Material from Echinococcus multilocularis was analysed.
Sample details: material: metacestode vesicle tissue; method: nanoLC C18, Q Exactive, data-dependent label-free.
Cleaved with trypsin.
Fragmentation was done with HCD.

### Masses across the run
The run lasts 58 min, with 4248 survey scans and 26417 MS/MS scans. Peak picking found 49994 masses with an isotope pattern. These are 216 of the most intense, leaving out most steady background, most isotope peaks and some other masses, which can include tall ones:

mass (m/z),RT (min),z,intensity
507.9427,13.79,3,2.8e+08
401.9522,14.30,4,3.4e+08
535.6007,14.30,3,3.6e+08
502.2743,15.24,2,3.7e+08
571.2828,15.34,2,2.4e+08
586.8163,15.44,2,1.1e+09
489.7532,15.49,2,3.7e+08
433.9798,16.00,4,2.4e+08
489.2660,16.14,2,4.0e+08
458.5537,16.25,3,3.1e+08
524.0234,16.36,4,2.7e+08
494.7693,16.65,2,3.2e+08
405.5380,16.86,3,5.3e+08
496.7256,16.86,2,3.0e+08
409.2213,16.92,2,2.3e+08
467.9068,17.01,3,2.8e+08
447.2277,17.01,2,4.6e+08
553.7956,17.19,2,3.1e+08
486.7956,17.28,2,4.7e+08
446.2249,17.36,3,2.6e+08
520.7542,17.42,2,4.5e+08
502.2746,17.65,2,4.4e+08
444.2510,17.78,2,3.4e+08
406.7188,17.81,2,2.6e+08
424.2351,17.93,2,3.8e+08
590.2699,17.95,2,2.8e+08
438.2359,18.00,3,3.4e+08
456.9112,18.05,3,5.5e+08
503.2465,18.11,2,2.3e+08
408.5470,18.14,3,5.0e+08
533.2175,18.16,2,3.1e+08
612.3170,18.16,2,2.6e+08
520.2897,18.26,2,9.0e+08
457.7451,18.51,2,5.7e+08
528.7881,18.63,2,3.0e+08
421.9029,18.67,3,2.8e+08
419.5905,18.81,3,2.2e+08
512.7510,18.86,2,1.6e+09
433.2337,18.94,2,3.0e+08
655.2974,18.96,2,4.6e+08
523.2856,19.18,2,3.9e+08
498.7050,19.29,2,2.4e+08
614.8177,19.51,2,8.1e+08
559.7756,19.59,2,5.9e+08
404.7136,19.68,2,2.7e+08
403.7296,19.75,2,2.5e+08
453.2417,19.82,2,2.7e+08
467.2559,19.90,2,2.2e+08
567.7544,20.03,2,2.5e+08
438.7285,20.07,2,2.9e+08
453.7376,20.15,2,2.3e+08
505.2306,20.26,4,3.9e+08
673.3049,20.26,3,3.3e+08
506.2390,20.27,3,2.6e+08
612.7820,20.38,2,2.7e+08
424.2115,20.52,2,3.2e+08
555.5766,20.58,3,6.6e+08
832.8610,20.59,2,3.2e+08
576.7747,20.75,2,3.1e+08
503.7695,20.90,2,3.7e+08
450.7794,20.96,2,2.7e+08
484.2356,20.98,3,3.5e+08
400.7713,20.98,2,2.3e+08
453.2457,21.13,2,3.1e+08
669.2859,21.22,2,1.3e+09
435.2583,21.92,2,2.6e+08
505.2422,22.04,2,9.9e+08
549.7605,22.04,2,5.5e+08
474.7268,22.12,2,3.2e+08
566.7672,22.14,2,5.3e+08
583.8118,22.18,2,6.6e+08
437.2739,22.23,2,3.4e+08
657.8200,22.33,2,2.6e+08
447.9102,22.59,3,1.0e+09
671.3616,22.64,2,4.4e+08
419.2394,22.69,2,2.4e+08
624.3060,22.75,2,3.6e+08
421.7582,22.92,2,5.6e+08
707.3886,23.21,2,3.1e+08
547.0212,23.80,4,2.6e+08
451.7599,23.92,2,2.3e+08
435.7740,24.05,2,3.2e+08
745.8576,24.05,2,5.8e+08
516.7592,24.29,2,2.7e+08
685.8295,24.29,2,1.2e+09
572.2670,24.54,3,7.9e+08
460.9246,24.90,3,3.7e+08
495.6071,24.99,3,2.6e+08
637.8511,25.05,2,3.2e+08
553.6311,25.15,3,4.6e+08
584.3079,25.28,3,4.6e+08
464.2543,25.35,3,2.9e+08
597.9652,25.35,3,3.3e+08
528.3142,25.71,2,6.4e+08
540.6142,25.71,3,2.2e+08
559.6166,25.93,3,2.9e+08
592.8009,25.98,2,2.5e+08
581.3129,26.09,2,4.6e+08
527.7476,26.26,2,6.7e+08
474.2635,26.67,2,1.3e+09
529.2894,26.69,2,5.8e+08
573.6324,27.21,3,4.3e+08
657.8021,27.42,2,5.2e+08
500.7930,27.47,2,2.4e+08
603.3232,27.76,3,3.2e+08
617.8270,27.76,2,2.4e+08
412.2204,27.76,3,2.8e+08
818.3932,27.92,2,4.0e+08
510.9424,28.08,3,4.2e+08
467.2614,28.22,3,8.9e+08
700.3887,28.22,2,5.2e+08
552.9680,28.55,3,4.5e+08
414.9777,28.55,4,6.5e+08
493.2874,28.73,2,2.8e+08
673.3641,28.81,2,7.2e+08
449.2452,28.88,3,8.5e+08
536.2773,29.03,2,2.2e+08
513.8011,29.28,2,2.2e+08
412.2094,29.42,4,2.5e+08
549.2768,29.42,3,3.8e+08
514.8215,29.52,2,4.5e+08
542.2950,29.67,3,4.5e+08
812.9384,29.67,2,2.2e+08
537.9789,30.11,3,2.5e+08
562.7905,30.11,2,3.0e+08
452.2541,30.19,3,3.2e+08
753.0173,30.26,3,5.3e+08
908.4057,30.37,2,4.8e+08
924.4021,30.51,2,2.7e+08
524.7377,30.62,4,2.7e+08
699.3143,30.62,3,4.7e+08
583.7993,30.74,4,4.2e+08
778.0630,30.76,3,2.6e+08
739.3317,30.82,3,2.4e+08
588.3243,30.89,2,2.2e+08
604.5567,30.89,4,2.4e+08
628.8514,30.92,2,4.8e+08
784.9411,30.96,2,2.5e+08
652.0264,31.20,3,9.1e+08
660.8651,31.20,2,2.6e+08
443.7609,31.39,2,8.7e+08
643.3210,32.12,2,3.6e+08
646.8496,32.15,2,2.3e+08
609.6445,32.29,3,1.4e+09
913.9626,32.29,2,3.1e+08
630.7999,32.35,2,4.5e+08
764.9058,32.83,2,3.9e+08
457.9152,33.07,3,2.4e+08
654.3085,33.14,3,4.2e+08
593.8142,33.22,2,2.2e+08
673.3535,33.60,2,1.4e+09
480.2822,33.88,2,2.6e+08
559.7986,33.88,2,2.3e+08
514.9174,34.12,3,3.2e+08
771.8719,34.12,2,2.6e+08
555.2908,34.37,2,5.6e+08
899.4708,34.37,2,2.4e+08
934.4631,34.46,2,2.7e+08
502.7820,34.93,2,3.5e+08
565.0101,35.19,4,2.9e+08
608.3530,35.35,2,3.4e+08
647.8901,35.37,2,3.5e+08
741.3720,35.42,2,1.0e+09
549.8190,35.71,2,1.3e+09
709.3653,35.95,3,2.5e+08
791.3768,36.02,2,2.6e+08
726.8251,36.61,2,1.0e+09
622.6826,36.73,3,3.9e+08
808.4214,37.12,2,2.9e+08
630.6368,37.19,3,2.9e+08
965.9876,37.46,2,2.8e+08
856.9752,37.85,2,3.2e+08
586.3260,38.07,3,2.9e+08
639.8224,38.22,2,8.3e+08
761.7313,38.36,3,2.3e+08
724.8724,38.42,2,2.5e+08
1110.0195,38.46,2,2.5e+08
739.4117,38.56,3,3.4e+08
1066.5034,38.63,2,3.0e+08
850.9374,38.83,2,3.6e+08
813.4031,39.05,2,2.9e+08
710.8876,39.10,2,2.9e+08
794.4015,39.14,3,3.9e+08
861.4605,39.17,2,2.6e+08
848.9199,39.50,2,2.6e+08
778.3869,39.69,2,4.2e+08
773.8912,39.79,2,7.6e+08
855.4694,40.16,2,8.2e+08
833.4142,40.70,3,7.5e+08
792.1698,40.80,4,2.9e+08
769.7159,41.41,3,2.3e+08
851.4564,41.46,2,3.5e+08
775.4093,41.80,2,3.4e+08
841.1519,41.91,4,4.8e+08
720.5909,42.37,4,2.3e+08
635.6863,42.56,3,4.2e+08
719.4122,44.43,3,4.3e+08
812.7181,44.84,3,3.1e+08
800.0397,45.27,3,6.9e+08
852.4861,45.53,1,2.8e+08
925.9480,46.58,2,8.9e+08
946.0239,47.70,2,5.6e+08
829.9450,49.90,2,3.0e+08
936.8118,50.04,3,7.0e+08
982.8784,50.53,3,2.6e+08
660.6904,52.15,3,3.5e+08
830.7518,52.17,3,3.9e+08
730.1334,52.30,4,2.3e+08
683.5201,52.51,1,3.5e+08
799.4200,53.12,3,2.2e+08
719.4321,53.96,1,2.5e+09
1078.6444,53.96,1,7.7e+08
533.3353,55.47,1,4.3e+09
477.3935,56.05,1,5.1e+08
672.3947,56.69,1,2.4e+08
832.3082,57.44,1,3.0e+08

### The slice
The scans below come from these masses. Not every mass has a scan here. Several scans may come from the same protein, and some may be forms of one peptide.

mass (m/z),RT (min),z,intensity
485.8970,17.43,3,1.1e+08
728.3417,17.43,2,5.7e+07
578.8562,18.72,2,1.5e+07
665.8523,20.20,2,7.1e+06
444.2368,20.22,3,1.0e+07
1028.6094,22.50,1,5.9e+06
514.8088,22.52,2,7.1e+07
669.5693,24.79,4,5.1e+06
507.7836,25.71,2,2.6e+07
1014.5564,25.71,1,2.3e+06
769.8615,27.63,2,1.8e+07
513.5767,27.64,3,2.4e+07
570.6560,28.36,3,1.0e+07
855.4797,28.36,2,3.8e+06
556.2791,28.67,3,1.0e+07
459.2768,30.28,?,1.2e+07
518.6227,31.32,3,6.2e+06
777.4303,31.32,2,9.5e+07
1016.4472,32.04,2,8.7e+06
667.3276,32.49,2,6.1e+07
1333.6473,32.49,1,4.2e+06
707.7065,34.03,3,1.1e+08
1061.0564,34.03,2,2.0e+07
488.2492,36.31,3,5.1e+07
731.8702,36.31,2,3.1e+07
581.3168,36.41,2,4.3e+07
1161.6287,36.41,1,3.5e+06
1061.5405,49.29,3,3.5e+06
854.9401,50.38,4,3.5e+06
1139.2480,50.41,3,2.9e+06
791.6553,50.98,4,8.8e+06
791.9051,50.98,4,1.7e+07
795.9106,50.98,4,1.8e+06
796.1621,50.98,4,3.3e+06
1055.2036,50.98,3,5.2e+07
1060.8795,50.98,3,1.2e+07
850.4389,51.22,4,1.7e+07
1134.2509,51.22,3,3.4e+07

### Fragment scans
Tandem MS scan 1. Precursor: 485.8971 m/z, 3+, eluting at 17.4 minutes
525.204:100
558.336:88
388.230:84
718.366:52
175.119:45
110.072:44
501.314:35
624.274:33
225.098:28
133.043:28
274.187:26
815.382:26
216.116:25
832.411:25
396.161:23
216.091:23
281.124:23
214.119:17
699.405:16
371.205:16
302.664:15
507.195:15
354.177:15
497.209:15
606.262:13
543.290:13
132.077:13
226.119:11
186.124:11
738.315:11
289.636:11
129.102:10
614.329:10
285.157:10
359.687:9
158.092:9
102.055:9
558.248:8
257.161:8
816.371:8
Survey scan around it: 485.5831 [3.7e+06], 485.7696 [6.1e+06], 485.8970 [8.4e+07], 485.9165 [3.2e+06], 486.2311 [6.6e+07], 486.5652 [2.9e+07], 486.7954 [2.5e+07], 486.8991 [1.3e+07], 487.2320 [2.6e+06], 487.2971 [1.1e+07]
Match: HSNGEVNC(+57.02)GINVR
Chance of being right: 0.99
Source protein: T-complex protein 1 subunit delta (EmuJ_000909400, A0A068YGI4)
What each peak is:
102.06 imm. E
110.07 imm. H
133.04 imm. C(cam)
158.09 y1-NH3
175.12 y1
186.12 int(VN-CO)
214.12 int(VN)
225.10 b2
257.16 y2-NH3
274.19 y2
285.16 int(GIN)
359.69 y6^2
371.21 y3-NH3
388.23 y3
396.16 b4
497.21 a5
501.31 y4
507.20 b5-H2O
525.20 b5
558.34 y5
606.26 b6-H2O
624.27 b6
718.37 y6
738.32 b7
815.38 y7-NH3
832.41 y7

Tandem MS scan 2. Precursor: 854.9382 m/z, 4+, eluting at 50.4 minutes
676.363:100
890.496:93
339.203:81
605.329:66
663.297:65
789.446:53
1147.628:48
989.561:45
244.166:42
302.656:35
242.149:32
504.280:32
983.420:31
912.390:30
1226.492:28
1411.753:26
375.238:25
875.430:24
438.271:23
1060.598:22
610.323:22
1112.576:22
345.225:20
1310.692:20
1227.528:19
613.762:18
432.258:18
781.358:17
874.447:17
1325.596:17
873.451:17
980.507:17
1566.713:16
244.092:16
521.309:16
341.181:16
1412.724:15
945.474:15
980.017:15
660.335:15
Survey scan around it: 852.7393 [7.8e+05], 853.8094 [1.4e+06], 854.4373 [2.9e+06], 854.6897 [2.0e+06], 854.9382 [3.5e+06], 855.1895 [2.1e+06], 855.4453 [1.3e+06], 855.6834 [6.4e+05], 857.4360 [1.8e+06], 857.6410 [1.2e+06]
Match: KGFVSDM(+15.99)MAENVLQPLQVTYSAVTLATETVR via the M+2 peak
Chance of being right: 0.85
Could also be: KGFVSDMM(+15.99)AENVLQPLQVTYSAVTLATETVR via the M+2 peak 0.10
The peaks do not settle the modification site.
Source protein: T-complex protein 1 subunit delta (EmuJ_000909400, A0A068YGI4)
What each peak is, assuming the first:
242.15 int(LQ)
244.09 int(EN)
339.20 int(LQP)
375.24 y3
432.26 b4
438.27 int(VLQP)
504.28 y4
605.33 y5
613.76 b11^2
663.30 b12^2
676.36 y6
781.36 b7
789.45 y7
873.45 y8-NH3
890.50 y8
912.39 b8
980.02 y18-H2O^2
980.51 y18-NH3^2
983.42 b9
989.56 y9
1060.60 y10
1147.63 y11
1310.69 y12
1325.60 b12
1411.75 y13
1566.71 b14

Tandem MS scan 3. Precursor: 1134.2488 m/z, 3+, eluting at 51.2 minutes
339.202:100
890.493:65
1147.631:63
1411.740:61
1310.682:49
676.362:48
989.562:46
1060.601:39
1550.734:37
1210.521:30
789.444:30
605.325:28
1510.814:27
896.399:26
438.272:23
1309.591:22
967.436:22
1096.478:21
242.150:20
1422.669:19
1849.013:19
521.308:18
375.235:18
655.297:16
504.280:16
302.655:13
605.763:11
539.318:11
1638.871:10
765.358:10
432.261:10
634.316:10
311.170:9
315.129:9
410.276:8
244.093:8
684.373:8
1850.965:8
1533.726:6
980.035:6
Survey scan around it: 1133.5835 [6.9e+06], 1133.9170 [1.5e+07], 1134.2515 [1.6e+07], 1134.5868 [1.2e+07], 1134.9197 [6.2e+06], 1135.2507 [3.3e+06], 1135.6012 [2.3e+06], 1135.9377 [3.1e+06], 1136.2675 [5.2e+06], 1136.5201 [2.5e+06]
Match: KGFVSDMMAENVLQPLQVTYSAVTLATETVR via the M+2 peak
Chance of being right: 0.99
Source protein: T-complex protein 1 subunit delta (EmuJ_000909400, A0A068YGI4)
What each peak is:
242.15 int(LQ)
244.09 int(EN)
315.13 int(AEN)
339.20 int(LQP)
375.24 y3
432.26 b4
438.27 int(VLQP)
504.28 y4
539.32 int(PLQVT)
605.33 y5
605.76 b11^2
634.32 b6
655.30 b12^2
676.36 y6
765.36 b7
789.44 y7
890.49 y8
896.40 b8
967.44 b9
980.04 y18-H2O^2
989.56 y9
1060.60 y10
1096.48 b10
1147.63 y11
1210.52 b11
1309.59 b12
1310.68 y12
1411.74 y13
1422.67 b13
1510.81 y14
1550.73 b14
1638.87 y15
1849.01 y17

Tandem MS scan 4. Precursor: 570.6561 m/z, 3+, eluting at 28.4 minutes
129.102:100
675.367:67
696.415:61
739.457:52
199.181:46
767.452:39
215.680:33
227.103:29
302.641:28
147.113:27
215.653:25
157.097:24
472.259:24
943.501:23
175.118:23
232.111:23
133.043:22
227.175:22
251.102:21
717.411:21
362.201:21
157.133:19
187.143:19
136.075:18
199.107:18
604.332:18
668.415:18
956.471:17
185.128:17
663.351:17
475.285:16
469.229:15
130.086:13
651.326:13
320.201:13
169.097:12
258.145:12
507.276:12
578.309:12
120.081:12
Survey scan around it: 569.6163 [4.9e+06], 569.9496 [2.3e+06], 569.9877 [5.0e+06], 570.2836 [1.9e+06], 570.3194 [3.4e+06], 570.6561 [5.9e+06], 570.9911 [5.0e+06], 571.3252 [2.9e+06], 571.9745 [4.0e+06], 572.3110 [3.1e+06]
Match: RALIAGGGAPEIEISQK
Chance of being right: 0.99
Source protein: T-complex protein 1 subunit delta (EmuJ_000909400, A0A068YGI4)
What each peak is:
129.10 y1-H2O
130.09 y1-NH3
147.11 y1
258.15 y2-NH3
320.20 b7^2
362.20 y3
469.23 int(PEIE)
472.26 y8^2
475.29 y4
604.33 y5
668.42 a8
696.42 b8
717.41 y6
739.46 a9
767.45 b9
943.50 y8

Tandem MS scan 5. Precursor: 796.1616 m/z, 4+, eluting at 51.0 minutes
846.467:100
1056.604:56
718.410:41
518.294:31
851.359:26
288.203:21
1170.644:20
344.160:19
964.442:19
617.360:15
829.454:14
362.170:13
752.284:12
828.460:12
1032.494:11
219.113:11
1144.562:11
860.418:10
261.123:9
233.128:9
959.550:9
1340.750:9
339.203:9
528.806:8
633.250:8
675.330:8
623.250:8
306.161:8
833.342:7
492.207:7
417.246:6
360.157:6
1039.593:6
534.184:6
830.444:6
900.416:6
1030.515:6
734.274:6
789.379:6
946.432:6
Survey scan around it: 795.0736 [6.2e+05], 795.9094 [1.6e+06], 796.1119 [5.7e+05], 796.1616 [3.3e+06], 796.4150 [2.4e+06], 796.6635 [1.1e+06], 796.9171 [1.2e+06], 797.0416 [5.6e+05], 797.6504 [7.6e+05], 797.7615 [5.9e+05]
Match: AFSDAMEVIP(+15.99)YTLAENAGLNPIQTVTELR via the M+2 peak
Chance of being right: 0.90
Source protein: T-complex protein 1 subunit delta (EmuJ_000909400, A0A068YGI4)
What each peak is:
219.11 b2
288.20 y2
339.20 int(PIQ)
360.16 int(MEV)
417.25 y3
492.21 b5
518.29 y4
528.81 y9^2
617.36 y5
623.25 b6
718.41 y6
734.27 b7-H2O
752.28 b7
828.46 y7-H2O
833.34 b8-H2O
846.47 y7
851.36 b8
946.43 b9-H2O
959.55 y8
964.44 b9
1056.60 y9
1170.64 y10
1340.75 y12

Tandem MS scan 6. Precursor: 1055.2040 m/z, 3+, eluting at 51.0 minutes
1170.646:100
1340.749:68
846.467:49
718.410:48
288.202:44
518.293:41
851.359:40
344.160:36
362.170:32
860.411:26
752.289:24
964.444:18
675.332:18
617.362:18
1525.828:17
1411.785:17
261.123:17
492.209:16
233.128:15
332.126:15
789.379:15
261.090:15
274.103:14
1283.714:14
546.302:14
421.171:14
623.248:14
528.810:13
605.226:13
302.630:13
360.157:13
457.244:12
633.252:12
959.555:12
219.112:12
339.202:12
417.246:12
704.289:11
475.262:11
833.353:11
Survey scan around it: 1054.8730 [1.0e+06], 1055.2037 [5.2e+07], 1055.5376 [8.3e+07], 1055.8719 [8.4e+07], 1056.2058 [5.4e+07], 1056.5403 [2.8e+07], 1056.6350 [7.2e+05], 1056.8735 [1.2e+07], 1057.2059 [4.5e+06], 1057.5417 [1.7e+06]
Match: AFSDAMEVIPYTLAENAGLNPIQTVTELR
Chance of being right: 0.99
Source protein: T-complex protein 1 subunit delta (EmuJ_000909400, A0A068YGI4)
What each peak is:
219.11 b2
233.13 int(PY-CO)
261.09 int(ME)
261.12 int(PY)
274.10 int(SDA)
288.20 y2
332.13 int(AME)
339.20 int(PIQ)
344.16 int(PYT-H2O)
360.16 int(MEV)
362.17 int(PYT)
417.25 y3
421.17 b4
492.21 b5
518.29 y4
528.81 y9^2
617.36 y5
623.25 b6
675.33 int(PYTLAE)
718.41 y6
752.29 b7
833.35 b8-H2O
846.47 y7
851.36 b8
959.56 y8
964.44 b9
1170.65 y10
1340.75 y12
1411.79 y13
1525.83 y14

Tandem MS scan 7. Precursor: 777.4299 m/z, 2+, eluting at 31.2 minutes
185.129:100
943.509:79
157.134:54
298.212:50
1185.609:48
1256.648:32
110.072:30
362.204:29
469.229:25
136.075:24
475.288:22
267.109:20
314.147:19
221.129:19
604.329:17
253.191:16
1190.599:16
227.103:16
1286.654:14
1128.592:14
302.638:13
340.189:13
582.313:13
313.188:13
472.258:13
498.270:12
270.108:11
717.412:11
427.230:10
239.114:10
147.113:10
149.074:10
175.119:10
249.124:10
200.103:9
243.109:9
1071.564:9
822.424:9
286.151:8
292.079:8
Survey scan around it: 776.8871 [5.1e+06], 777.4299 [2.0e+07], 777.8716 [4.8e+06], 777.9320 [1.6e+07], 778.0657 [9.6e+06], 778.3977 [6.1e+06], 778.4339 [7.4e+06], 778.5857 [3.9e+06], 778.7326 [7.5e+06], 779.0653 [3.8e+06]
Relative to scan 4, the neutral mass is about 156.10 Da lighter. Shared peaks include that scan's y1, y3, y4, y5, y6, y8 and y8^2.
Match: ALIAGGGAPEIEISQK
Chance of being right: 0.99
Source protein: T-complex protein 1 subunit delta (EmuJ_000909400, A0A068YGI4)
What each peak is:
147.11 y1
157.13 a2
185.13 b2
227.10 int(PE)
243.11 int(AGGG)
298.21 b3
340.19 int(PEI)
362.20 y3
469.23 int(PEIE)
472.26 y8^2
475.29 y4
582.31 int(PEIEI)
604.33 y5
717.41 y6
943.51 y8
1071.56 y10
1128.59 y11
1185.61 y12
1256.65 y13

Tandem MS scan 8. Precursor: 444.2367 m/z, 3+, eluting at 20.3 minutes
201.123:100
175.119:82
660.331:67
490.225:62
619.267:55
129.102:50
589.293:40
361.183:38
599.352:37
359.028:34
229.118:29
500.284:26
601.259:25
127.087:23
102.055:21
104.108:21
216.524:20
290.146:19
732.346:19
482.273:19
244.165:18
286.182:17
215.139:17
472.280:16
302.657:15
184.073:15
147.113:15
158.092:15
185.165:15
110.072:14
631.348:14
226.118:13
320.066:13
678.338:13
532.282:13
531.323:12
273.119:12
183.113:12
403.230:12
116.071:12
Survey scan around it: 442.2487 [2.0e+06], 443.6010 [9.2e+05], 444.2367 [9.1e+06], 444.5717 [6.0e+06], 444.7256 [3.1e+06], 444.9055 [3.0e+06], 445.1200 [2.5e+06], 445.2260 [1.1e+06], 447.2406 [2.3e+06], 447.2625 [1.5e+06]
Match: GSNKLVLEEADR
Chance of being right: 0.99
Source protein: T-complex protein 1 subunit delta (EmuJ_000909400, A0A068YGI4)
What each peak is:
102.06 imm. E
158.09 y1-NH3
175.12 y1
273.12 y2-NH3
290.15 y2
361.18 y3
482.27 b5-H2O
490.23 y4
500.28 b5
599.35 b6
601.26 y5-H2O
619.27 y5
732.35 y6

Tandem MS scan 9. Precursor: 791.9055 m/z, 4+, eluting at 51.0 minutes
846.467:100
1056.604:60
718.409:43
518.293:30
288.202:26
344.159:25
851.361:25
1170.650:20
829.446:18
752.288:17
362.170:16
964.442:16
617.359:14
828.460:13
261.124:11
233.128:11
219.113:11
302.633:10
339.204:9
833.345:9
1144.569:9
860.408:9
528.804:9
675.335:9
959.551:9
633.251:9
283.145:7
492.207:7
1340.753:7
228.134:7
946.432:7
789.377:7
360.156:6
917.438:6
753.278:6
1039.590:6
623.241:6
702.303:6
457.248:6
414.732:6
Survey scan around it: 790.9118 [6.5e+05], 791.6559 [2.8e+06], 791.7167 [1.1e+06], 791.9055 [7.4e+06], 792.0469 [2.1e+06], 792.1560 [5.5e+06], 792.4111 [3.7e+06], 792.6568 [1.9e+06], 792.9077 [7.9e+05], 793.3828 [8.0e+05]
Match: AFSDAMEVIPYTLAENAGLNPIQTVTELR via the M+1 peak
Chance of being right: 0.98
Source protein: T-complex protein 1 subunit delta (EmuJ_000909400, A0A068YGI4)
What each peak is:
219.11 b2
228.13 int(LN)
233.13 int(PY-CO)
261.12 int(PY)
288.20 y2
339.20 int(PIQ)
344.16 int(PYT-H2O)
360.16 int(MEV)
362.17 int(PYT)
414.73 y7-H2O^2
492.21 b5
518.29 y4
528.80 y9^2
617.36 y5
675.34 int(PYTLAE)
718.41 y6
752.29 b7
828.46 y7-H2O
829.45 y7-NH3
833.35 b8-H2O
846.47 y7
851.36 b8
946.43 b9-H2O
959.55 y8
964.44 b9
1056.60 y9
1170.65 y10
1340.75 y12

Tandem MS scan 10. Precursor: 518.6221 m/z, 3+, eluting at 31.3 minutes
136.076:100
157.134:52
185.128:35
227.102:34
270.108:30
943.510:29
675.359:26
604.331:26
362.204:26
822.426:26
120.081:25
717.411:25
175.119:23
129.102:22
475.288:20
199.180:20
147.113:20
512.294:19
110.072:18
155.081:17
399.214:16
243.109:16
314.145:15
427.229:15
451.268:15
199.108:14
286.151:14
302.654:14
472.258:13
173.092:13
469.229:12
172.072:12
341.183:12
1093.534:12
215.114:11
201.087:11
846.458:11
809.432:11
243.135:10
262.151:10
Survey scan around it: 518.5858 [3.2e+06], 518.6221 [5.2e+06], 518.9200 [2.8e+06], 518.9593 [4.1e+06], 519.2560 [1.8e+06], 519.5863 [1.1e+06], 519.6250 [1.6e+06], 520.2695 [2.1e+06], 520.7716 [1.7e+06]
The same neutral mass as scan 7, in a different charge state and at about the same time. Recurring here: that scan's b2, y1, y3, y4, y5, y6, y8 and y8^2.
Match: ALIAGGGAPEIEISQK
Chance of being right: 0.99
Source protein: T-complex protein 1 subunit delta (EmuJ_000909400, A0A068YGI4)
What each peak is:
129.10 y1-H2O
147.11 y1
157.13 a2
172.07 int(GGG)
173.09 y3-NH3^2
185.13 b2
243.11 int(AGGG)
362.20 y3
469.23 int(PEIE)
472.26 y8^2
475.29 y4
604.33 y5
717.41 y6
846.46 y7
943.51 y8

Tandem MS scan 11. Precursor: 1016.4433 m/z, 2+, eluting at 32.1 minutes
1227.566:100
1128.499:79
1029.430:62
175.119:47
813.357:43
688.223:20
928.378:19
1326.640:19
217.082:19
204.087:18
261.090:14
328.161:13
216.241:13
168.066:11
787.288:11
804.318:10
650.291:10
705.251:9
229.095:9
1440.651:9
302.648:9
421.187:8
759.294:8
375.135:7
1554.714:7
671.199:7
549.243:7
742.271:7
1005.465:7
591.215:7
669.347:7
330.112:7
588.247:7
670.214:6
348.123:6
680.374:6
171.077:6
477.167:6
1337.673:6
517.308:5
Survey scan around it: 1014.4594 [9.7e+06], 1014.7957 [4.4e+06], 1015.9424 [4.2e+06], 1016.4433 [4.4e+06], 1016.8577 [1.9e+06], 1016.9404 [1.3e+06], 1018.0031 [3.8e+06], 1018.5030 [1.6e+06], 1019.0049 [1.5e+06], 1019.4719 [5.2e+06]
Match: TDMENNVVVTDYTQMDR via the M+1 peak
Chance of being right: 0.99
Source protein: T-complex protein 1 subunit delta (EmuJ_000909400, A0A068YGI4)
What each peak is:
175.12 y1
217.08 b2
229.10 int(NN)
261.09 int(ME)
328.16 int(NNV)
330.11 b3-H2O
348.12 b3
375.14 int(MEN)
421.19 y3
477.17 b4
549.24 y4
591.22 b5
650.29 y5
688.22 b6-NH3
705.25 b6
787.29 b7-NH3
804.32 b7
813.36 y6
928.38 y7
1029.43 y8
1128.50 y9
1227.57 y10
1326.64 y11
1554.71 y13

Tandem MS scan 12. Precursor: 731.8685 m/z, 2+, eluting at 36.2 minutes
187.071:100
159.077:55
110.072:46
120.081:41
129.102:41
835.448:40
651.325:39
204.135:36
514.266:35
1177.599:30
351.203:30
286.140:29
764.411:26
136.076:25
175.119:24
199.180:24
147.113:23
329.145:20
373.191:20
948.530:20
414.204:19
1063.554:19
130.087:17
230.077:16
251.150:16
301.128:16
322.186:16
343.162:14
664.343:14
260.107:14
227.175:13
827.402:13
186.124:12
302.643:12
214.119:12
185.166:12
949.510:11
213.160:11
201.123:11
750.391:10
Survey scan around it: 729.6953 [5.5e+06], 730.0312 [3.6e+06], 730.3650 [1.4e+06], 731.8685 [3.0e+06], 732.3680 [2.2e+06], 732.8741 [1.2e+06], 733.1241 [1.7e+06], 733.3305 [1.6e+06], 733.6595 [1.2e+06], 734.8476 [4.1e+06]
Match: DAVNDLALHYFGK
Chance of being right: 0.99
Source protein: T-complex protein 1 subunit delta (EmuJ_000909400, A0A068YGI4)
What each peak is:
110.07 imm. H
120.08 imm. F
129.10 y1-H2O
130.09 y1-NH3
136.08 imm. Y
147.11 y1
159.08 a2
186.12 y2-H2O
187.07 b2
204.14 y2
214.12 int(VN)
230.08 int(ND)
251.15 int(LH)
286.14 b3
301.13 int(HY)
322.19 int(ALH)
329.15 int(VND)
343.16 int(NDL)
351.20 y3
514.27 y4
651.33 y5
764.41 y6
835.45 y7
948.53 y8
1063.55 y9
1177.60 y10

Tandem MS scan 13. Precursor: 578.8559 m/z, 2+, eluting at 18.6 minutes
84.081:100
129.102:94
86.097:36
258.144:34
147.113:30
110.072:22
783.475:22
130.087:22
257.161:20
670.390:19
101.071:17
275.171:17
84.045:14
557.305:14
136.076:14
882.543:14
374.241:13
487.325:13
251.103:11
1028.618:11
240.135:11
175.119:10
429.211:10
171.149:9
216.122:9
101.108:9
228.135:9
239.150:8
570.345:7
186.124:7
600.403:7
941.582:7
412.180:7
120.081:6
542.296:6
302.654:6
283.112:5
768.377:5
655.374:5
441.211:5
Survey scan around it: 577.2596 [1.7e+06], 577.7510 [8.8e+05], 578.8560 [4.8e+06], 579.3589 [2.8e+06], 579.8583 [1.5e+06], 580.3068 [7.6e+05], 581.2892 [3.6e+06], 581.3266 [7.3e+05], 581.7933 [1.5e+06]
Match: KSGANVILVQK
Chance of being right: 0.99
Source protein: T-complex protein 1 subunit delta (EmuJ_000909400, A0A068YGI4)
What each peak is:
84.05 imm. Q-NH3
84.08 imm. K-NH3
86.10 imm. L/I
101.07 imm. Q
101.11 a1
129.10 y1-H2O
130.09 y1-NH3
147.11 y1
228.14 int(VQ)
257.16 y2-H2O
258.14 y2-NH3
275.17 y2
374.24 y3
441.21 b5-NH3
487.33 y4
557.31 b6
570.35 precursor-NH3^2
600.40 y5
670.39 b7
783.48 b8
882.54 b9
941.58 y9
1028.62 y10

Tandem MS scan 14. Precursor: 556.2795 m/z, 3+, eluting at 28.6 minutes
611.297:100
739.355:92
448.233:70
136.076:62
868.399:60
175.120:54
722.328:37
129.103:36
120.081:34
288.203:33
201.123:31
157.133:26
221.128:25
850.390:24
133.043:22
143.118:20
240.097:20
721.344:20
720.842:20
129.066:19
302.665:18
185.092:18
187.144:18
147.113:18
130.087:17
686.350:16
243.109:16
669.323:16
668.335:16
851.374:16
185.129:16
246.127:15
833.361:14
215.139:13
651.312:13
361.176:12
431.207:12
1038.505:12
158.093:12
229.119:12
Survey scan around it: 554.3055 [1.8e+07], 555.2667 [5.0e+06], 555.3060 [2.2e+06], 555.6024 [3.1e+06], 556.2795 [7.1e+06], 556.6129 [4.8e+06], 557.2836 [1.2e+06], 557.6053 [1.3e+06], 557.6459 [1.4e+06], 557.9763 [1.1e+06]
Match: LANQTTGLEQYC(+57.02)LR
Chance of being right: 0.99
Source protein: T-complex protein 1 subunit delta (EmuJ_000909400, A0A068YGI4)
What each peak is:
133.04 imm. C(cam)
136.08 imm. Y
157.13 a2
158.09 y1-NH3
175.12 y1
185.13 b2
243.11 int(NQ)
288.20 y2
431.21 y3-NH3
448.23 y3
611.30 y4
668.34 b7-H2O
669.32 b7-NH3
686.35 b7
722.33 y5-NH3
739.36 y5
850.39 y6-H2O
851.37 y6-NH3
868.40 y6
1038.51 y8

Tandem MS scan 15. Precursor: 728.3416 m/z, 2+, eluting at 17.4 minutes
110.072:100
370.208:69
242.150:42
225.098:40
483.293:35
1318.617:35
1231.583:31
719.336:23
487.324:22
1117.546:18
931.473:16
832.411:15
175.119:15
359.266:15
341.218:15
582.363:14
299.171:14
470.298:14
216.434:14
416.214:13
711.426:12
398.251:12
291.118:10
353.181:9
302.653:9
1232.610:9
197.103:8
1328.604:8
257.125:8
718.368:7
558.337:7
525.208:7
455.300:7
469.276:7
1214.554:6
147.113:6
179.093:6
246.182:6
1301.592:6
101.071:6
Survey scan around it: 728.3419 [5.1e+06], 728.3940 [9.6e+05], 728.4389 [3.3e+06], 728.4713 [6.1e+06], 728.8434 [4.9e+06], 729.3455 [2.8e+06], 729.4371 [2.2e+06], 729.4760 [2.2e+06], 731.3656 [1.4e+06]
The same neutral mass as scan 1, at another charge and at about the same time. Recurring here: scan 1's b2, b5, y1, y5, y6 and y7.
Match: HSNGEVNC(+57.02)GINVR
Chance of being right: 0.99
Source protein: T-complex protein 1 subunit delta (EmuJ_000909400, A0A068YGI4)
What each peak is:
110.07 imm. H
175.12 y1
197.10 a2
225.10 b2
525.21 b5
558.34 y5
718.37 y6
719.34 precursor-H2O^2
832.41 y7
931.47 y8
1117.55 y10
1214.55 y11-NH3
1231.58 y11
1301.59 y12-NH3
1318.62 y12

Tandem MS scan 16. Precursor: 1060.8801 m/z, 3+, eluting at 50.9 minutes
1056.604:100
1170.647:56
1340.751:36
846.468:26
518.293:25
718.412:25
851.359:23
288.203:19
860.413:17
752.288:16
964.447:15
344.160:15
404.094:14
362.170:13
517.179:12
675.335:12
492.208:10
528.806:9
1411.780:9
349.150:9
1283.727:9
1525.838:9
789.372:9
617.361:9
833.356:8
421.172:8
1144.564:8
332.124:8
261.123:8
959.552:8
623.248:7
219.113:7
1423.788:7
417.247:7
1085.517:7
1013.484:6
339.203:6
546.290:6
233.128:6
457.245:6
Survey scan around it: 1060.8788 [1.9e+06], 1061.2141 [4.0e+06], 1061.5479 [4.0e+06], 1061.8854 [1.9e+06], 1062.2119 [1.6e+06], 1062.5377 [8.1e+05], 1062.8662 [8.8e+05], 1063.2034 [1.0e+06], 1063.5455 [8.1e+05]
Match: AFSDAMEVIP(+15.99)YTLAENAGLNPIQTVTELR via the M+1 peak
Chance of being right: 0.90
Source protein: T-complex protein 1 subunit delta (EmuJ_000909400, A0A068YGI4)
What each peak is:
219.11 b2
288.20 y2
339.20 int(PIQ)
417.25 y3
421.17 b4
492.21 b5
518.29 y4
528.81 y9^2
617.36 y5
623.25 b6
718.41 y6
752.29 b7
833.36 b8-H2O
846.47 y7
851.36 b8
959.55 y8
964.45 b9
1056.60 y9
1170.65 y10
1283.73 y11
1340.75 y12
1411.78 y13
1525.84 y14

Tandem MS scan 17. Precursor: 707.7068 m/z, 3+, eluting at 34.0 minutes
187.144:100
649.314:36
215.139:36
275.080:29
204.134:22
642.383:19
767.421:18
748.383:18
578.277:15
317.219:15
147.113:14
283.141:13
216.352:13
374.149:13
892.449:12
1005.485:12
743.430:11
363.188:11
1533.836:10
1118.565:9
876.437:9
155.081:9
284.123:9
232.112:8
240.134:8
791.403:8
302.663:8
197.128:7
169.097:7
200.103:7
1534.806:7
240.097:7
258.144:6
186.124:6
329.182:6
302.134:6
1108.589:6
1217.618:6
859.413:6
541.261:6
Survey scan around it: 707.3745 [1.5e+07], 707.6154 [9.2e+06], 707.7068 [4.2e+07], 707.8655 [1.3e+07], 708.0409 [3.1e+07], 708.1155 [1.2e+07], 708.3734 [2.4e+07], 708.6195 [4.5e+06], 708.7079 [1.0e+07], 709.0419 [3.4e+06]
Match: TLNC(+57.02)VPAASVDHLTPEVLGK
Chance of being right: 0.90
Source protein: T-complex protein 1 subunit delta (EmuJ_000909400, A0A068YGI4)
What each peak is:
147.11 y1
169.10 int(PA)
186.12 y2-H2O
187.14 a2
197.13 b2-H2O
204.13 y2
215.14 b2
240.13 int(PAA)
258.14 int(ASV)
275.08 int(NC(+57.02))
284.12 int(SVD-H2O)
302.13 int(SVD)
317.22 y3
329.18 b3
374.15 int(NC(+57.02)V)
541.26 int(PAASVD)
642.38 y6
743.43 y7
767.42 y15^2
1533.84 y15

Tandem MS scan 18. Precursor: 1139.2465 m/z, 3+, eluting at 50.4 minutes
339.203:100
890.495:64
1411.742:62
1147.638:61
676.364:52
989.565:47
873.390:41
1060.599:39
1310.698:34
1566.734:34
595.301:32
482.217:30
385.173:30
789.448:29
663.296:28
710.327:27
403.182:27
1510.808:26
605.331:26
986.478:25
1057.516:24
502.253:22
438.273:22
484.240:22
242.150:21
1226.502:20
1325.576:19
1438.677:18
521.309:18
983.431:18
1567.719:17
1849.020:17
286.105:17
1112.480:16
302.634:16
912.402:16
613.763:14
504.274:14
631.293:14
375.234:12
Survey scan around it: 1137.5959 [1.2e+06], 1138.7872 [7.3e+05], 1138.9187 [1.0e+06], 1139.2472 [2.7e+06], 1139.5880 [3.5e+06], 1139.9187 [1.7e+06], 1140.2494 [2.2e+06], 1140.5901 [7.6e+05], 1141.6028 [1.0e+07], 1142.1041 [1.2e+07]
Match: KGFVSDM(+15.99)MAENVLQPLQVTYSAVTLATETVR via the M+1 peak
Chance of being right: 0.55
Could also be: KGFVSDMM(+15.99)AENVLQPLQVTYSAVTLATETVR via the M+1 peak 0.40
The peaks do not settle the modification site.
Source protein: T-complex protein 1 subunit delta (EmuJ_000909400, A0A068YGI4)
What each peak is, assuming the first:
242.15 int(LQ)
339.20 int(LQP)
375.23 y3
403.18 int(ATET)
438.27 int(VLQP)
504.27 y4
605.33 y5
613.76 b11^2
663.30 b12^2
676.36 y6
789.45 y7
890.50 y8
912.40 b8
983.43 b9
989.57 y9
1060.60 y10
1112.48 b10
1147.64 y11
1226.50 b11
1310.70 y12
1325.58 b12
1411.74 y13
1438.68 b13
1510.81 y14
1566.73 b14
1849.02 y17

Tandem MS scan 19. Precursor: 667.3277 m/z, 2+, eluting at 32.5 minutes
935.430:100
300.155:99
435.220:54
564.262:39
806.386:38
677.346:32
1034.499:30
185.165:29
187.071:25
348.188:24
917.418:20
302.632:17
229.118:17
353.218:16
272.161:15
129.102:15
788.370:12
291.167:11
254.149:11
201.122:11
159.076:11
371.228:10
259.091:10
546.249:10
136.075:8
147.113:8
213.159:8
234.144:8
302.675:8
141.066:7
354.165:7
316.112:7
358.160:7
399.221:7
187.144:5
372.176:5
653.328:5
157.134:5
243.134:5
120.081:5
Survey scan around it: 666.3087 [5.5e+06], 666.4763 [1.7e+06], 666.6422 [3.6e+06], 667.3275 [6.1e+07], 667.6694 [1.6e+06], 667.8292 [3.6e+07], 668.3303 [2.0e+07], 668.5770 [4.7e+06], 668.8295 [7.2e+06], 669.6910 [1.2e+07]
Match: ADLVEEIESGGSK
Chance of being right: 0.99
Source protein: T-complex protein 1 subunit delta (EmuJ_000909400, A0A068YGI4)
What each peak is:
129.10 y1-H2O
147.11 y1
159.08 a2
185.17 int(LV-CO)
187.07 b2
201.12 int(DL-CO)
213.16 int(LV)
229.12 int(DL)
234.14 y2
243.13 int(EI)
259.09 int(EE)
272.16 a3
291.17 y3
300.16 b3
348.19 y4
354.17 int(EEI-H2O)
358.16 int(VEE)
371.23 a4
372.18 int(EEI)
399.22 b4
435.22 y5
546.25 y6-H2O
564.26 y6
677.35 y7
788.37 y8-H2O
806.39 y8
917.42 y9-H2O
935.43 y9
1034.50 y10

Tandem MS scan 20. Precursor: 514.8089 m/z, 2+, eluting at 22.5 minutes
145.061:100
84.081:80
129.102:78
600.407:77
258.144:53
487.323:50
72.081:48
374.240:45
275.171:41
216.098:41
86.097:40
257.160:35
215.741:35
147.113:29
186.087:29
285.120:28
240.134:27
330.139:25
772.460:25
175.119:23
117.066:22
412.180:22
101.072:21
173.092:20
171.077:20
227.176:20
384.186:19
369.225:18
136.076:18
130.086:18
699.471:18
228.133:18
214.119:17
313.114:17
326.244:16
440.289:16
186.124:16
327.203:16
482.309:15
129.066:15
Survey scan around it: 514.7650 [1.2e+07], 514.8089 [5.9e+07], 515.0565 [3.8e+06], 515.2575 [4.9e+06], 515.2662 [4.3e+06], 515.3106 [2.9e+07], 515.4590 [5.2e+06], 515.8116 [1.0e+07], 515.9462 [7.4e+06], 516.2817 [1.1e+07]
Relative to scan 13, the neutral mass is about 128.09 Da lighter. Recurring here: scan 13's y1, y2, y3, y4 and y5.
Match: SGANVILVQK
Chance of being right: 0.99
Source protein: T-complex protein 1 subunit delta (EmuJ_000909400, A0A068YGI4)
What each peak is:
72.08 imm. V
84.08 imm. K-NH3
86.10 imm. L/I
101.07 imm. Q
117.07 a2
129.07 int(GA)
129.10 y1-H2O
130.09 y1-NH3
145.06 b2
147.11 y1
186.09 int(AN)
186.12 int(NV-CO)
214.12 int(NV)
216.10 b3
227.18 int(IL)
228.13 int(VQ)
257.16 y2-H2O
258.14 y2-NH3
275.17 y2
313.11 b4-NH3
326.24 int(VIL)
327.20 int(NVI)
330.14 b4
374.24 y3
412.18 b5-NH3
440.29 int(NVIL)
487.32 y4
600.41 y5
699.47 y6

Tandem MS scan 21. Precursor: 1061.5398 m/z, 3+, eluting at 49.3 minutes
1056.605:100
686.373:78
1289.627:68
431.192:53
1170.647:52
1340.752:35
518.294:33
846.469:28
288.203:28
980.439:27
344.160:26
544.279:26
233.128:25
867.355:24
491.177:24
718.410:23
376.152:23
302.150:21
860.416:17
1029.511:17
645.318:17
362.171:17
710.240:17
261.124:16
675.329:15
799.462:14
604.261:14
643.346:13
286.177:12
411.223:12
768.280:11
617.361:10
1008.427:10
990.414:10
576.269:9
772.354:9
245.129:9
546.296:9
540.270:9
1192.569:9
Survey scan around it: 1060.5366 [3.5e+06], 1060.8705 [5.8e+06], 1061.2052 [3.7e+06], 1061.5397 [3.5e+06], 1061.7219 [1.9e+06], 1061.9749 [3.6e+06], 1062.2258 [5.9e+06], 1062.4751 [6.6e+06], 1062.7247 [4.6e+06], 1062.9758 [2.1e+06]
Match: AFSDAM(+15.99)EVIPYTLAENAGLNPIQTVTELR via the M+3 peak
Chance of being right: 0.90
Source protein: T-complex protein 1 subunit delta (EmuJ_000909400, A0A068YGI4)
What each peak is:
286.18 int(TLA)
288.20 y2
344.16 int(PYT-H2O)
362.17 int(PYT)
376.15 int(M(+15.99)EV)
518.29 y4
546.30 int(PYTLA)
617.36 y5
718.41 y6
768.28 b7
846.47 y7
867.36 b8
980.44 b9
1056.61 y9
1170.65 y10
1340.75 y12

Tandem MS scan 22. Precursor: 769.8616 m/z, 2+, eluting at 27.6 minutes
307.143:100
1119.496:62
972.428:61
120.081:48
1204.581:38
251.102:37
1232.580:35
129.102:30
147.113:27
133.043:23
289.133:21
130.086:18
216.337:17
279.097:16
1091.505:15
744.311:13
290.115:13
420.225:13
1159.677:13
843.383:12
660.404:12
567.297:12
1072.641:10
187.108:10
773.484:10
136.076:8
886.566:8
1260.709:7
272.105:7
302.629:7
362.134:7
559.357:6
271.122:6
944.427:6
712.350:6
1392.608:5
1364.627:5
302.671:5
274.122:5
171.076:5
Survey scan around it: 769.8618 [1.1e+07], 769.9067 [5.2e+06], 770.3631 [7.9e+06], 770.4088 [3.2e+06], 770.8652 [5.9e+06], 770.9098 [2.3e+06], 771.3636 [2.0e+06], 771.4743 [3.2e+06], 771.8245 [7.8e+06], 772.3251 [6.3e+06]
Match: DVERDEVEFIC(+57.02)K
Chance of being right: 0.99
Source protein: T-complex protein 1 subunit delta (EmuJ_000909400, A0A068YGI4)
What each peak is:
120.08 imm. F
129.10 y1-H2O
130.09 y1-NH3
133.04 imm. C(cam)
147.11 y1
187.11 a2
274.12 int(IC(+57.02))
289.13 y2-H2O
290.12 y2-NH3
307.14 y2
420.23 y3
567.30 y4
712.35 y11^2
744.31 b6
843.38 b7
944.43 a8
972.43 b8
1091.51 a9
1119.50 b9
1204.58 a10
1232.58 b10
1392.61 b11

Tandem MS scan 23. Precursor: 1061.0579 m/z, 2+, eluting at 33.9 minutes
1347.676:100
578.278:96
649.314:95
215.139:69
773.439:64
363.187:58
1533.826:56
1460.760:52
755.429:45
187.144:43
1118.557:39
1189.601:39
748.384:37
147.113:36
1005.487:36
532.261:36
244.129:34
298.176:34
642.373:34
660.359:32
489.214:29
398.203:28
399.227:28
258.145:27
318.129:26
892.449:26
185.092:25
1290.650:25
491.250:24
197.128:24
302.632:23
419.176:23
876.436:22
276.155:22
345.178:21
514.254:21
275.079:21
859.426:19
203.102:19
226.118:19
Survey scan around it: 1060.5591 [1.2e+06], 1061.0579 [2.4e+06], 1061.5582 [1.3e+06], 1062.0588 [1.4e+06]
Match: ITTTDKLGTALEQVASQSEK via the M+1 peak
Chance of being right: 0.90
Source protein: Endophilin B1 (EmuJ_000550800, A0A068Y7A4)
What each peak is:
147.11 y1
185.09 int(TT-H2O)
187.14 a2
197.13 b2-H2O
203.10 int(TT)
215.14 b2
244.13 int(DK)
258.15 y2-H2O
276.16 y2
298.18 b3-H2O
318.13 int(TTD)
345.18 y3-H2O
363.19 y3
399.23 b4-H2O
419.18 int(TTTD)
491.25 y4
514.25 b5-H2O
532.26 b5
578.28 y5
649.31 y6
660.36 b6
748.38 y7
755.43 b7-H2O
773.44 b7
876.44 y8
1005.49 y9
1118.56 y10
1189.60 y11
1290.65 y12
1347.68 y13
1460.76 y14

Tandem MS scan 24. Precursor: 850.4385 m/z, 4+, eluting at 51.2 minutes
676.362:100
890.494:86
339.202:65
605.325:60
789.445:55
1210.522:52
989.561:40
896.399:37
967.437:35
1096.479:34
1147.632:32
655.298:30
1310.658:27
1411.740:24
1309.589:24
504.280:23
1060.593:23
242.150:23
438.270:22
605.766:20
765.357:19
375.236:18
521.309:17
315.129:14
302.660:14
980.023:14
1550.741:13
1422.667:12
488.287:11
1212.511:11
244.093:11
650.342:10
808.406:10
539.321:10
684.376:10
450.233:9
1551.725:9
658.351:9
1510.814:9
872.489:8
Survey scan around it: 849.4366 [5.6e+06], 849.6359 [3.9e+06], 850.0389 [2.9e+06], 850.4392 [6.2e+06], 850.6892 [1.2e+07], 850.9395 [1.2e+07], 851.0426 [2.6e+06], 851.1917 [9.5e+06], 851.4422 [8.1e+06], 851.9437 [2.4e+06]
Match: KGFVSDMMAENVLQPLQVTYSAVTLATETVR
Chance of being right: 0.99
Source protein: T-complex protein 1 subunit delta (EmuJ_000909400, A0A068YGI4)
What each peak is:
242.15 int(LQ)
244.09 int(EN)
315.13 int(AEN)
339.20 int(LQP)
375.24 y3
438.27 int(VLQP)
504.28 y4
539.32 int(PLQVT)
605.33 y5
605.77 b11^2
655.30 b12^2
658.35 y6-H2O
676.36 y6
765.36 b7
789.45 y7
872.49 y8-H2O
890.49 y8
896.40 b8
967.44 b9
980.02 y18-H2O^2
989.56 y9
1060.59 y10
1096.48 b10
1147.63 y11
1210.52 b11
1309.59 b12
1411.74 y13
1422.67 b13
1510.81 y14
1550.74 b14

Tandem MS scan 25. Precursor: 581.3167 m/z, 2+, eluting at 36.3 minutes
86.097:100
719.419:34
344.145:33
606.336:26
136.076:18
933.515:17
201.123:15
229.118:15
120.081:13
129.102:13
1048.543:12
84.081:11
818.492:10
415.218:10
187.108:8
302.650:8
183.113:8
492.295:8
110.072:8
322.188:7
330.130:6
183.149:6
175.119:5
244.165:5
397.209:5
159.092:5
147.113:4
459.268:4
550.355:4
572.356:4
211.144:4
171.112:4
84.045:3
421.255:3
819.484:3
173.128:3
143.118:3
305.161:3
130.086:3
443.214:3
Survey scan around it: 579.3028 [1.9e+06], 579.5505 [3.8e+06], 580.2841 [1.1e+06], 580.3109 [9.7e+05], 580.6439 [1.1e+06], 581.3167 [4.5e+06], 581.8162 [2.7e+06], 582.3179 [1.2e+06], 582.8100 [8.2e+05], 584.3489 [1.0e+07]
Match: IDDVINAVRF
Chance of being right: 0.99
Source protein: T-complex protein 1 subunit delta (EmuJ_000909400, A0A068YGI4)
What each peak is:
86.10 imm. L/I
120.08 imm. F
143.12 int(AV-CO)
171.11 int(AV)
201.12 a2
229.12 b2
305.16 y2-NH3
322.19 y2
330.13 int(DDV)
344.15 b3
415.22 a4
421.26 y3
443.21 b4
492.30 y4
606.34 y5
719.42 y6
818.49 y7
933.52 y8
1048.54 y9

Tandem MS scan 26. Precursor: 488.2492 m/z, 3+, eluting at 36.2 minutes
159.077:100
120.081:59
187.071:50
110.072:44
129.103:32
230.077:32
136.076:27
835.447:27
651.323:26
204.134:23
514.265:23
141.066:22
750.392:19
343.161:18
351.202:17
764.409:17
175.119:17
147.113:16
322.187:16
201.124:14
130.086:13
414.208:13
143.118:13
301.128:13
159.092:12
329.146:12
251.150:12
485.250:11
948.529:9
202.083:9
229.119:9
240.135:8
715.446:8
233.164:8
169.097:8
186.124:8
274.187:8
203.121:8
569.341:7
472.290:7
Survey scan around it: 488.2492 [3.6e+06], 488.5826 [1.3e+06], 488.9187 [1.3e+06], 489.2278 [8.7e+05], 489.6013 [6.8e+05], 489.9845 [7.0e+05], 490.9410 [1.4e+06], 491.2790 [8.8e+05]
The same neutral mass as scan 12, in a different charge state and at about the same time. Shared peaks include that scan's y1, y2, y3, y4, y5, y6, y7 and y8.
Match: DAVNDLALHYFGK
Chance of being right: 0.99
Source protein: T-complex protein 1 subunit delta (EmuJ_000909400, A0A068YGI4)
What each peak is:
110.07 imm. H
120.08 imm. F
129.10 y1-H2O
130.09 y1-NH3
136.08 imm. Y
147.11 y1
159.08 a2
186.12 y2-H2O
187.07 b2
201.12 int(DL-CO)
202.08 int(ND-CO)
204.13 y2
229.12 int(DL)
230.08 int(ND)
251.15 int(LH)
301.13 int(HY)
322.19 int(ALH)
329.15 int(VND)
343.16 int(NDL)
351.20 y3
485.25 int(ALHY)
514.27 y4
651.32 y5
764.41 y6
835.45 y7
948.53 y8

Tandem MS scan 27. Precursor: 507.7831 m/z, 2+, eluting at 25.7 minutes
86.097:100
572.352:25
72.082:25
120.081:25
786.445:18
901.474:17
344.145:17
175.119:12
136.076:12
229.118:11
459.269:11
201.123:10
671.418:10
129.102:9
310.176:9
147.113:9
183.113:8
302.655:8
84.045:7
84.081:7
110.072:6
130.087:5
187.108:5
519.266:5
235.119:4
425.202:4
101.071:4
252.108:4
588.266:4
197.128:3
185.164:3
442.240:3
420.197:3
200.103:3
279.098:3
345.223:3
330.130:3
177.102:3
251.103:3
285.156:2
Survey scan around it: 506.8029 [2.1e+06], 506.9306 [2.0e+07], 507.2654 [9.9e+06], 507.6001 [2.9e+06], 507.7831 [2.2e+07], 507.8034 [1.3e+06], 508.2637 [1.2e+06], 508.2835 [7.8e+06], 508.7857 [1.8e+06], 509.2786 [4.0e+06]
Compared with scan 25, this peptide measures about 147.07 Da lighter. Recurring here: that scan's b2 and b3. Shifted by that mass: scan 25's y2 to 175.12 (y1 here), y4 to 345.22 (y3 here), y5 to 459.27 (y4 here), y6 to 572.35 (y5 here), y7 to 671.42 (y6 here).
Match: IDDVINAVR
Chance of being right: 0.99
Source protein: T-complex protein 1 subunit delta (EmuJ_000909400, A0A068YGI4)
What each peak is:
72.08 imm. V
86.10 imm. L/I
175.12 y1
201.12 a2
229.12 b2
285.16 int(NAV)
330.13 int(DDV)
344.15 b3
345.22 y3
425.20 b4-H2O
442.24 y4-NH3
459.27 y4
572.35 y5
671.42 y6
786.45 y7
901.47 y8

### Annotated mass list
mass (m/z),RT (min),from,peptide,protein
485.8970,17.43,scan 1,HSNGEVNC(+57.02)GINVR,T-complex protein 1 subunit delta (A0A068YGI4)
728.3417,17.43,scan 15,HSNGEVNC(+57.02)GINVR,T-complex protein 1 subunit delta (A0A068YGI4)
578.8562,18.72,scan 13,KSGANVILVQK,T-complex protein 1 subunit delta (A0A068YGI4)
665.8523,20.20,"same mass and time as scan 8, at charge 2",GSNKLVLEEADR,T-complex protein 1 subunit delta (A0A068YGI4)
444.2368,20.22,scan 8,GSNKLVLEEADR,T-complex protein 1 subunit delta (A0A068YGI4)
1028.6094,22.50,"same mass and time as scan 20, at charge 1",SGANVILVQK,T-complex protein 1 subunit delta (A0A068YGI4)
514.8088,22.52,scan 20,SGANVILVQK,T-complex protein 1 subunit delta (A0A068YGI4)
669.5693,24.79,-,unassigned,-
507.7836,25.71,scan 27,IDDVINAVR,T-complex protein 1 subunit delta (A0A068YGI4)
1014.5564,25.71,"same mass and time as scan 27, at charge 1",IDDVINAVR,T-complex protein 1 subunit delta (A0A068YGI4)
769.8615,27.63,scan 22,DVERDEVEFIC(+57.02)K,T-complex protein 1 subunit delta (A0A068YGI4)
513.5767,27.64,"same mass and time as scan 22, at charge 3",DVERDEVEFIC(+57.02)K,T-complex protein 1 subunit delta (A0A068YGI4)
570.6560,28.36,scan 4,RALIAGGGAPEIEISQK,T-complex protein 1 subunit delta (A0A068YGI4)
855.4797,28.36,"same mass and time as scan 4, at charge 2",RALIAGGGAPEIEISQK,T-complex protein 1 subunit delta (A0A068YGI4)
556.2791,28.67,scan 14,LANQTTGLEQYC(+57.02)LR,T-complex protein 1 subunit delta (A0A068YGI4)
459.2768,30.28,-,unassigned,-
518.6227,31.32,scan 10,ALIAGGGAPEIEISQK,T-complex protein 1 subunit delta (A0A068YGI4)
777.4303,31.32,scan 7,ALIAGGGAPEIEISQK,T-complex protein 1 subunit delta (A0A068YGI4)
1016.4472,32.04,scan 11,TDMENNVVVTDYTQMDR via the M+1 peak,T-complex protein 1 subunit delta (A0A068YGI4)
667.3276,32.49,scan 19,ADLVEEIESGGSK,T-complex protein 1 subunit delta (A0A068YGI4)
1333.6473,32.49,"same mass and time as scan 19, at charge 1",ADLVEEIESGGSK,T-complex protein 1 subunit delta (A0A068YGI4)
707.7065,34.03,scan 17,TLNC(+57.02)VPAASVDHLTPEVLGK,T-complex protein 1 subunit delta (A0A068YGI4)
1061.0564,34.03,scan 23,ITTTDKLGTALEQVASQSEK via the M+1 peak,Endophilin B1 (A0A068Y7A4)
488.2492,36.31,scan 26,DAVNDLALHYFGK,T-complex protein 1 subunit delta (A0A068YGI4)
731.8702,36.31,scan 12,DAVNDLALHYFGK,T-complex protein 1 subunit delta (A0A068YGI4)
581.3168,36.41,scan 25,IDDVINAVRF,T-complex protein 1 subunit delta (A0A068YGI4)
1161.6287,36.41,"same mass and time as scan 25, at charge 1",IDDVINAVRF,T-complex protein 1 subunit delta (A0A068YGI4)
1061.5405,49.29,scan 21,AFSDAM(+15.99)EVIPYTLAENAGLNPIQTVTELR via the M+3 peak,T-complex protein 1 subunit delta (A0A068YGI4)
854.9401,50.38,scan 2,KGFVSDM(+15.99)MAENVLQPLQVTYSAVTLATETVR via the M+2 peak (site uncertain),T-complex protein 1 subunit delta (A0A068YGI4)
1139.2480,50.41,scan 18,KGFVSDM(+15.99)MAENVLQPLQVTYSAVTLATETVR via the M+1 peak (site uncertain),T-complex protein 1 subunit delta (A0A068YGI4)
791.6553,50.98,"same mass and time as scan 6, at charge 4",AFSDAMEVIPYTLAENAGLNPIQTVTELR,T-complex protein 1 subunit delta (A0A068YGI4)
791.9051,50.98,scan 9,AFSDAMEVIPYTLAENAGLNPIQTVTELR via the M+1 peak,T-complex protein 1 subunit delta (A0A068YGI4)
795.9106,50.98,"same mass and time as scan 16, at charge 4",AFSDAMEVIP(+15.99)YTLAENAGLNPIQTVTELR via the M+1 peak,T-complex protein 1 subunit delta (A0A068YGI4)
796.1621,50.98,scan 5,AFSDAMEVIP(+15.99)YTLAENAGLNPIQTVTELR via the M+2 peak,T-complex protein 1 subunit delta (A0A068YGI4)
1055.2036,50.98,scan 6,AFSDAMEVIPYTLAENAGLNPIQTVTELR,T-complex protein 1 subunit delta (A0A068YGI4)
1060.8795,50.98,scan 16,AFSDAMEVIP(+15.99)YTLAENAGLNPIQTVTELR via the M+1 peak,T-complex protein 1 subunit delta (A0A068YGI4)
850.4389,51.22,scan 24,KGFVSDMMAENVLQPLQVTYSAVTLATETVR,T-complex protein 1 subunit delta (A0A068YGI4)
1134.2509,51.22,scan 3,KGFVSDMMAENVLQPLQVTYSAVTLATETVR via the M+2 peak,T-complex protein 1 subunit delta (A0A068YGI4)

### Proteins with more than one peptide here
- Scans 1, 2, 3, 4, 5, 6, 7, 8, 9, 10, 11, 12, 13, 14, 15, 16, 17, 18, 19, 20, 21, 22, 24, 25, 26 and 27: 16 peptides of T-complex protein 1 subunit delta (EmuJ_000909400, A0A068YGI4). These scans cover residues 247-263, 281-291, 296-308, 316-360, 380-391, 407-423, 427-469, 472-515 and 520-529 of its 529 residues.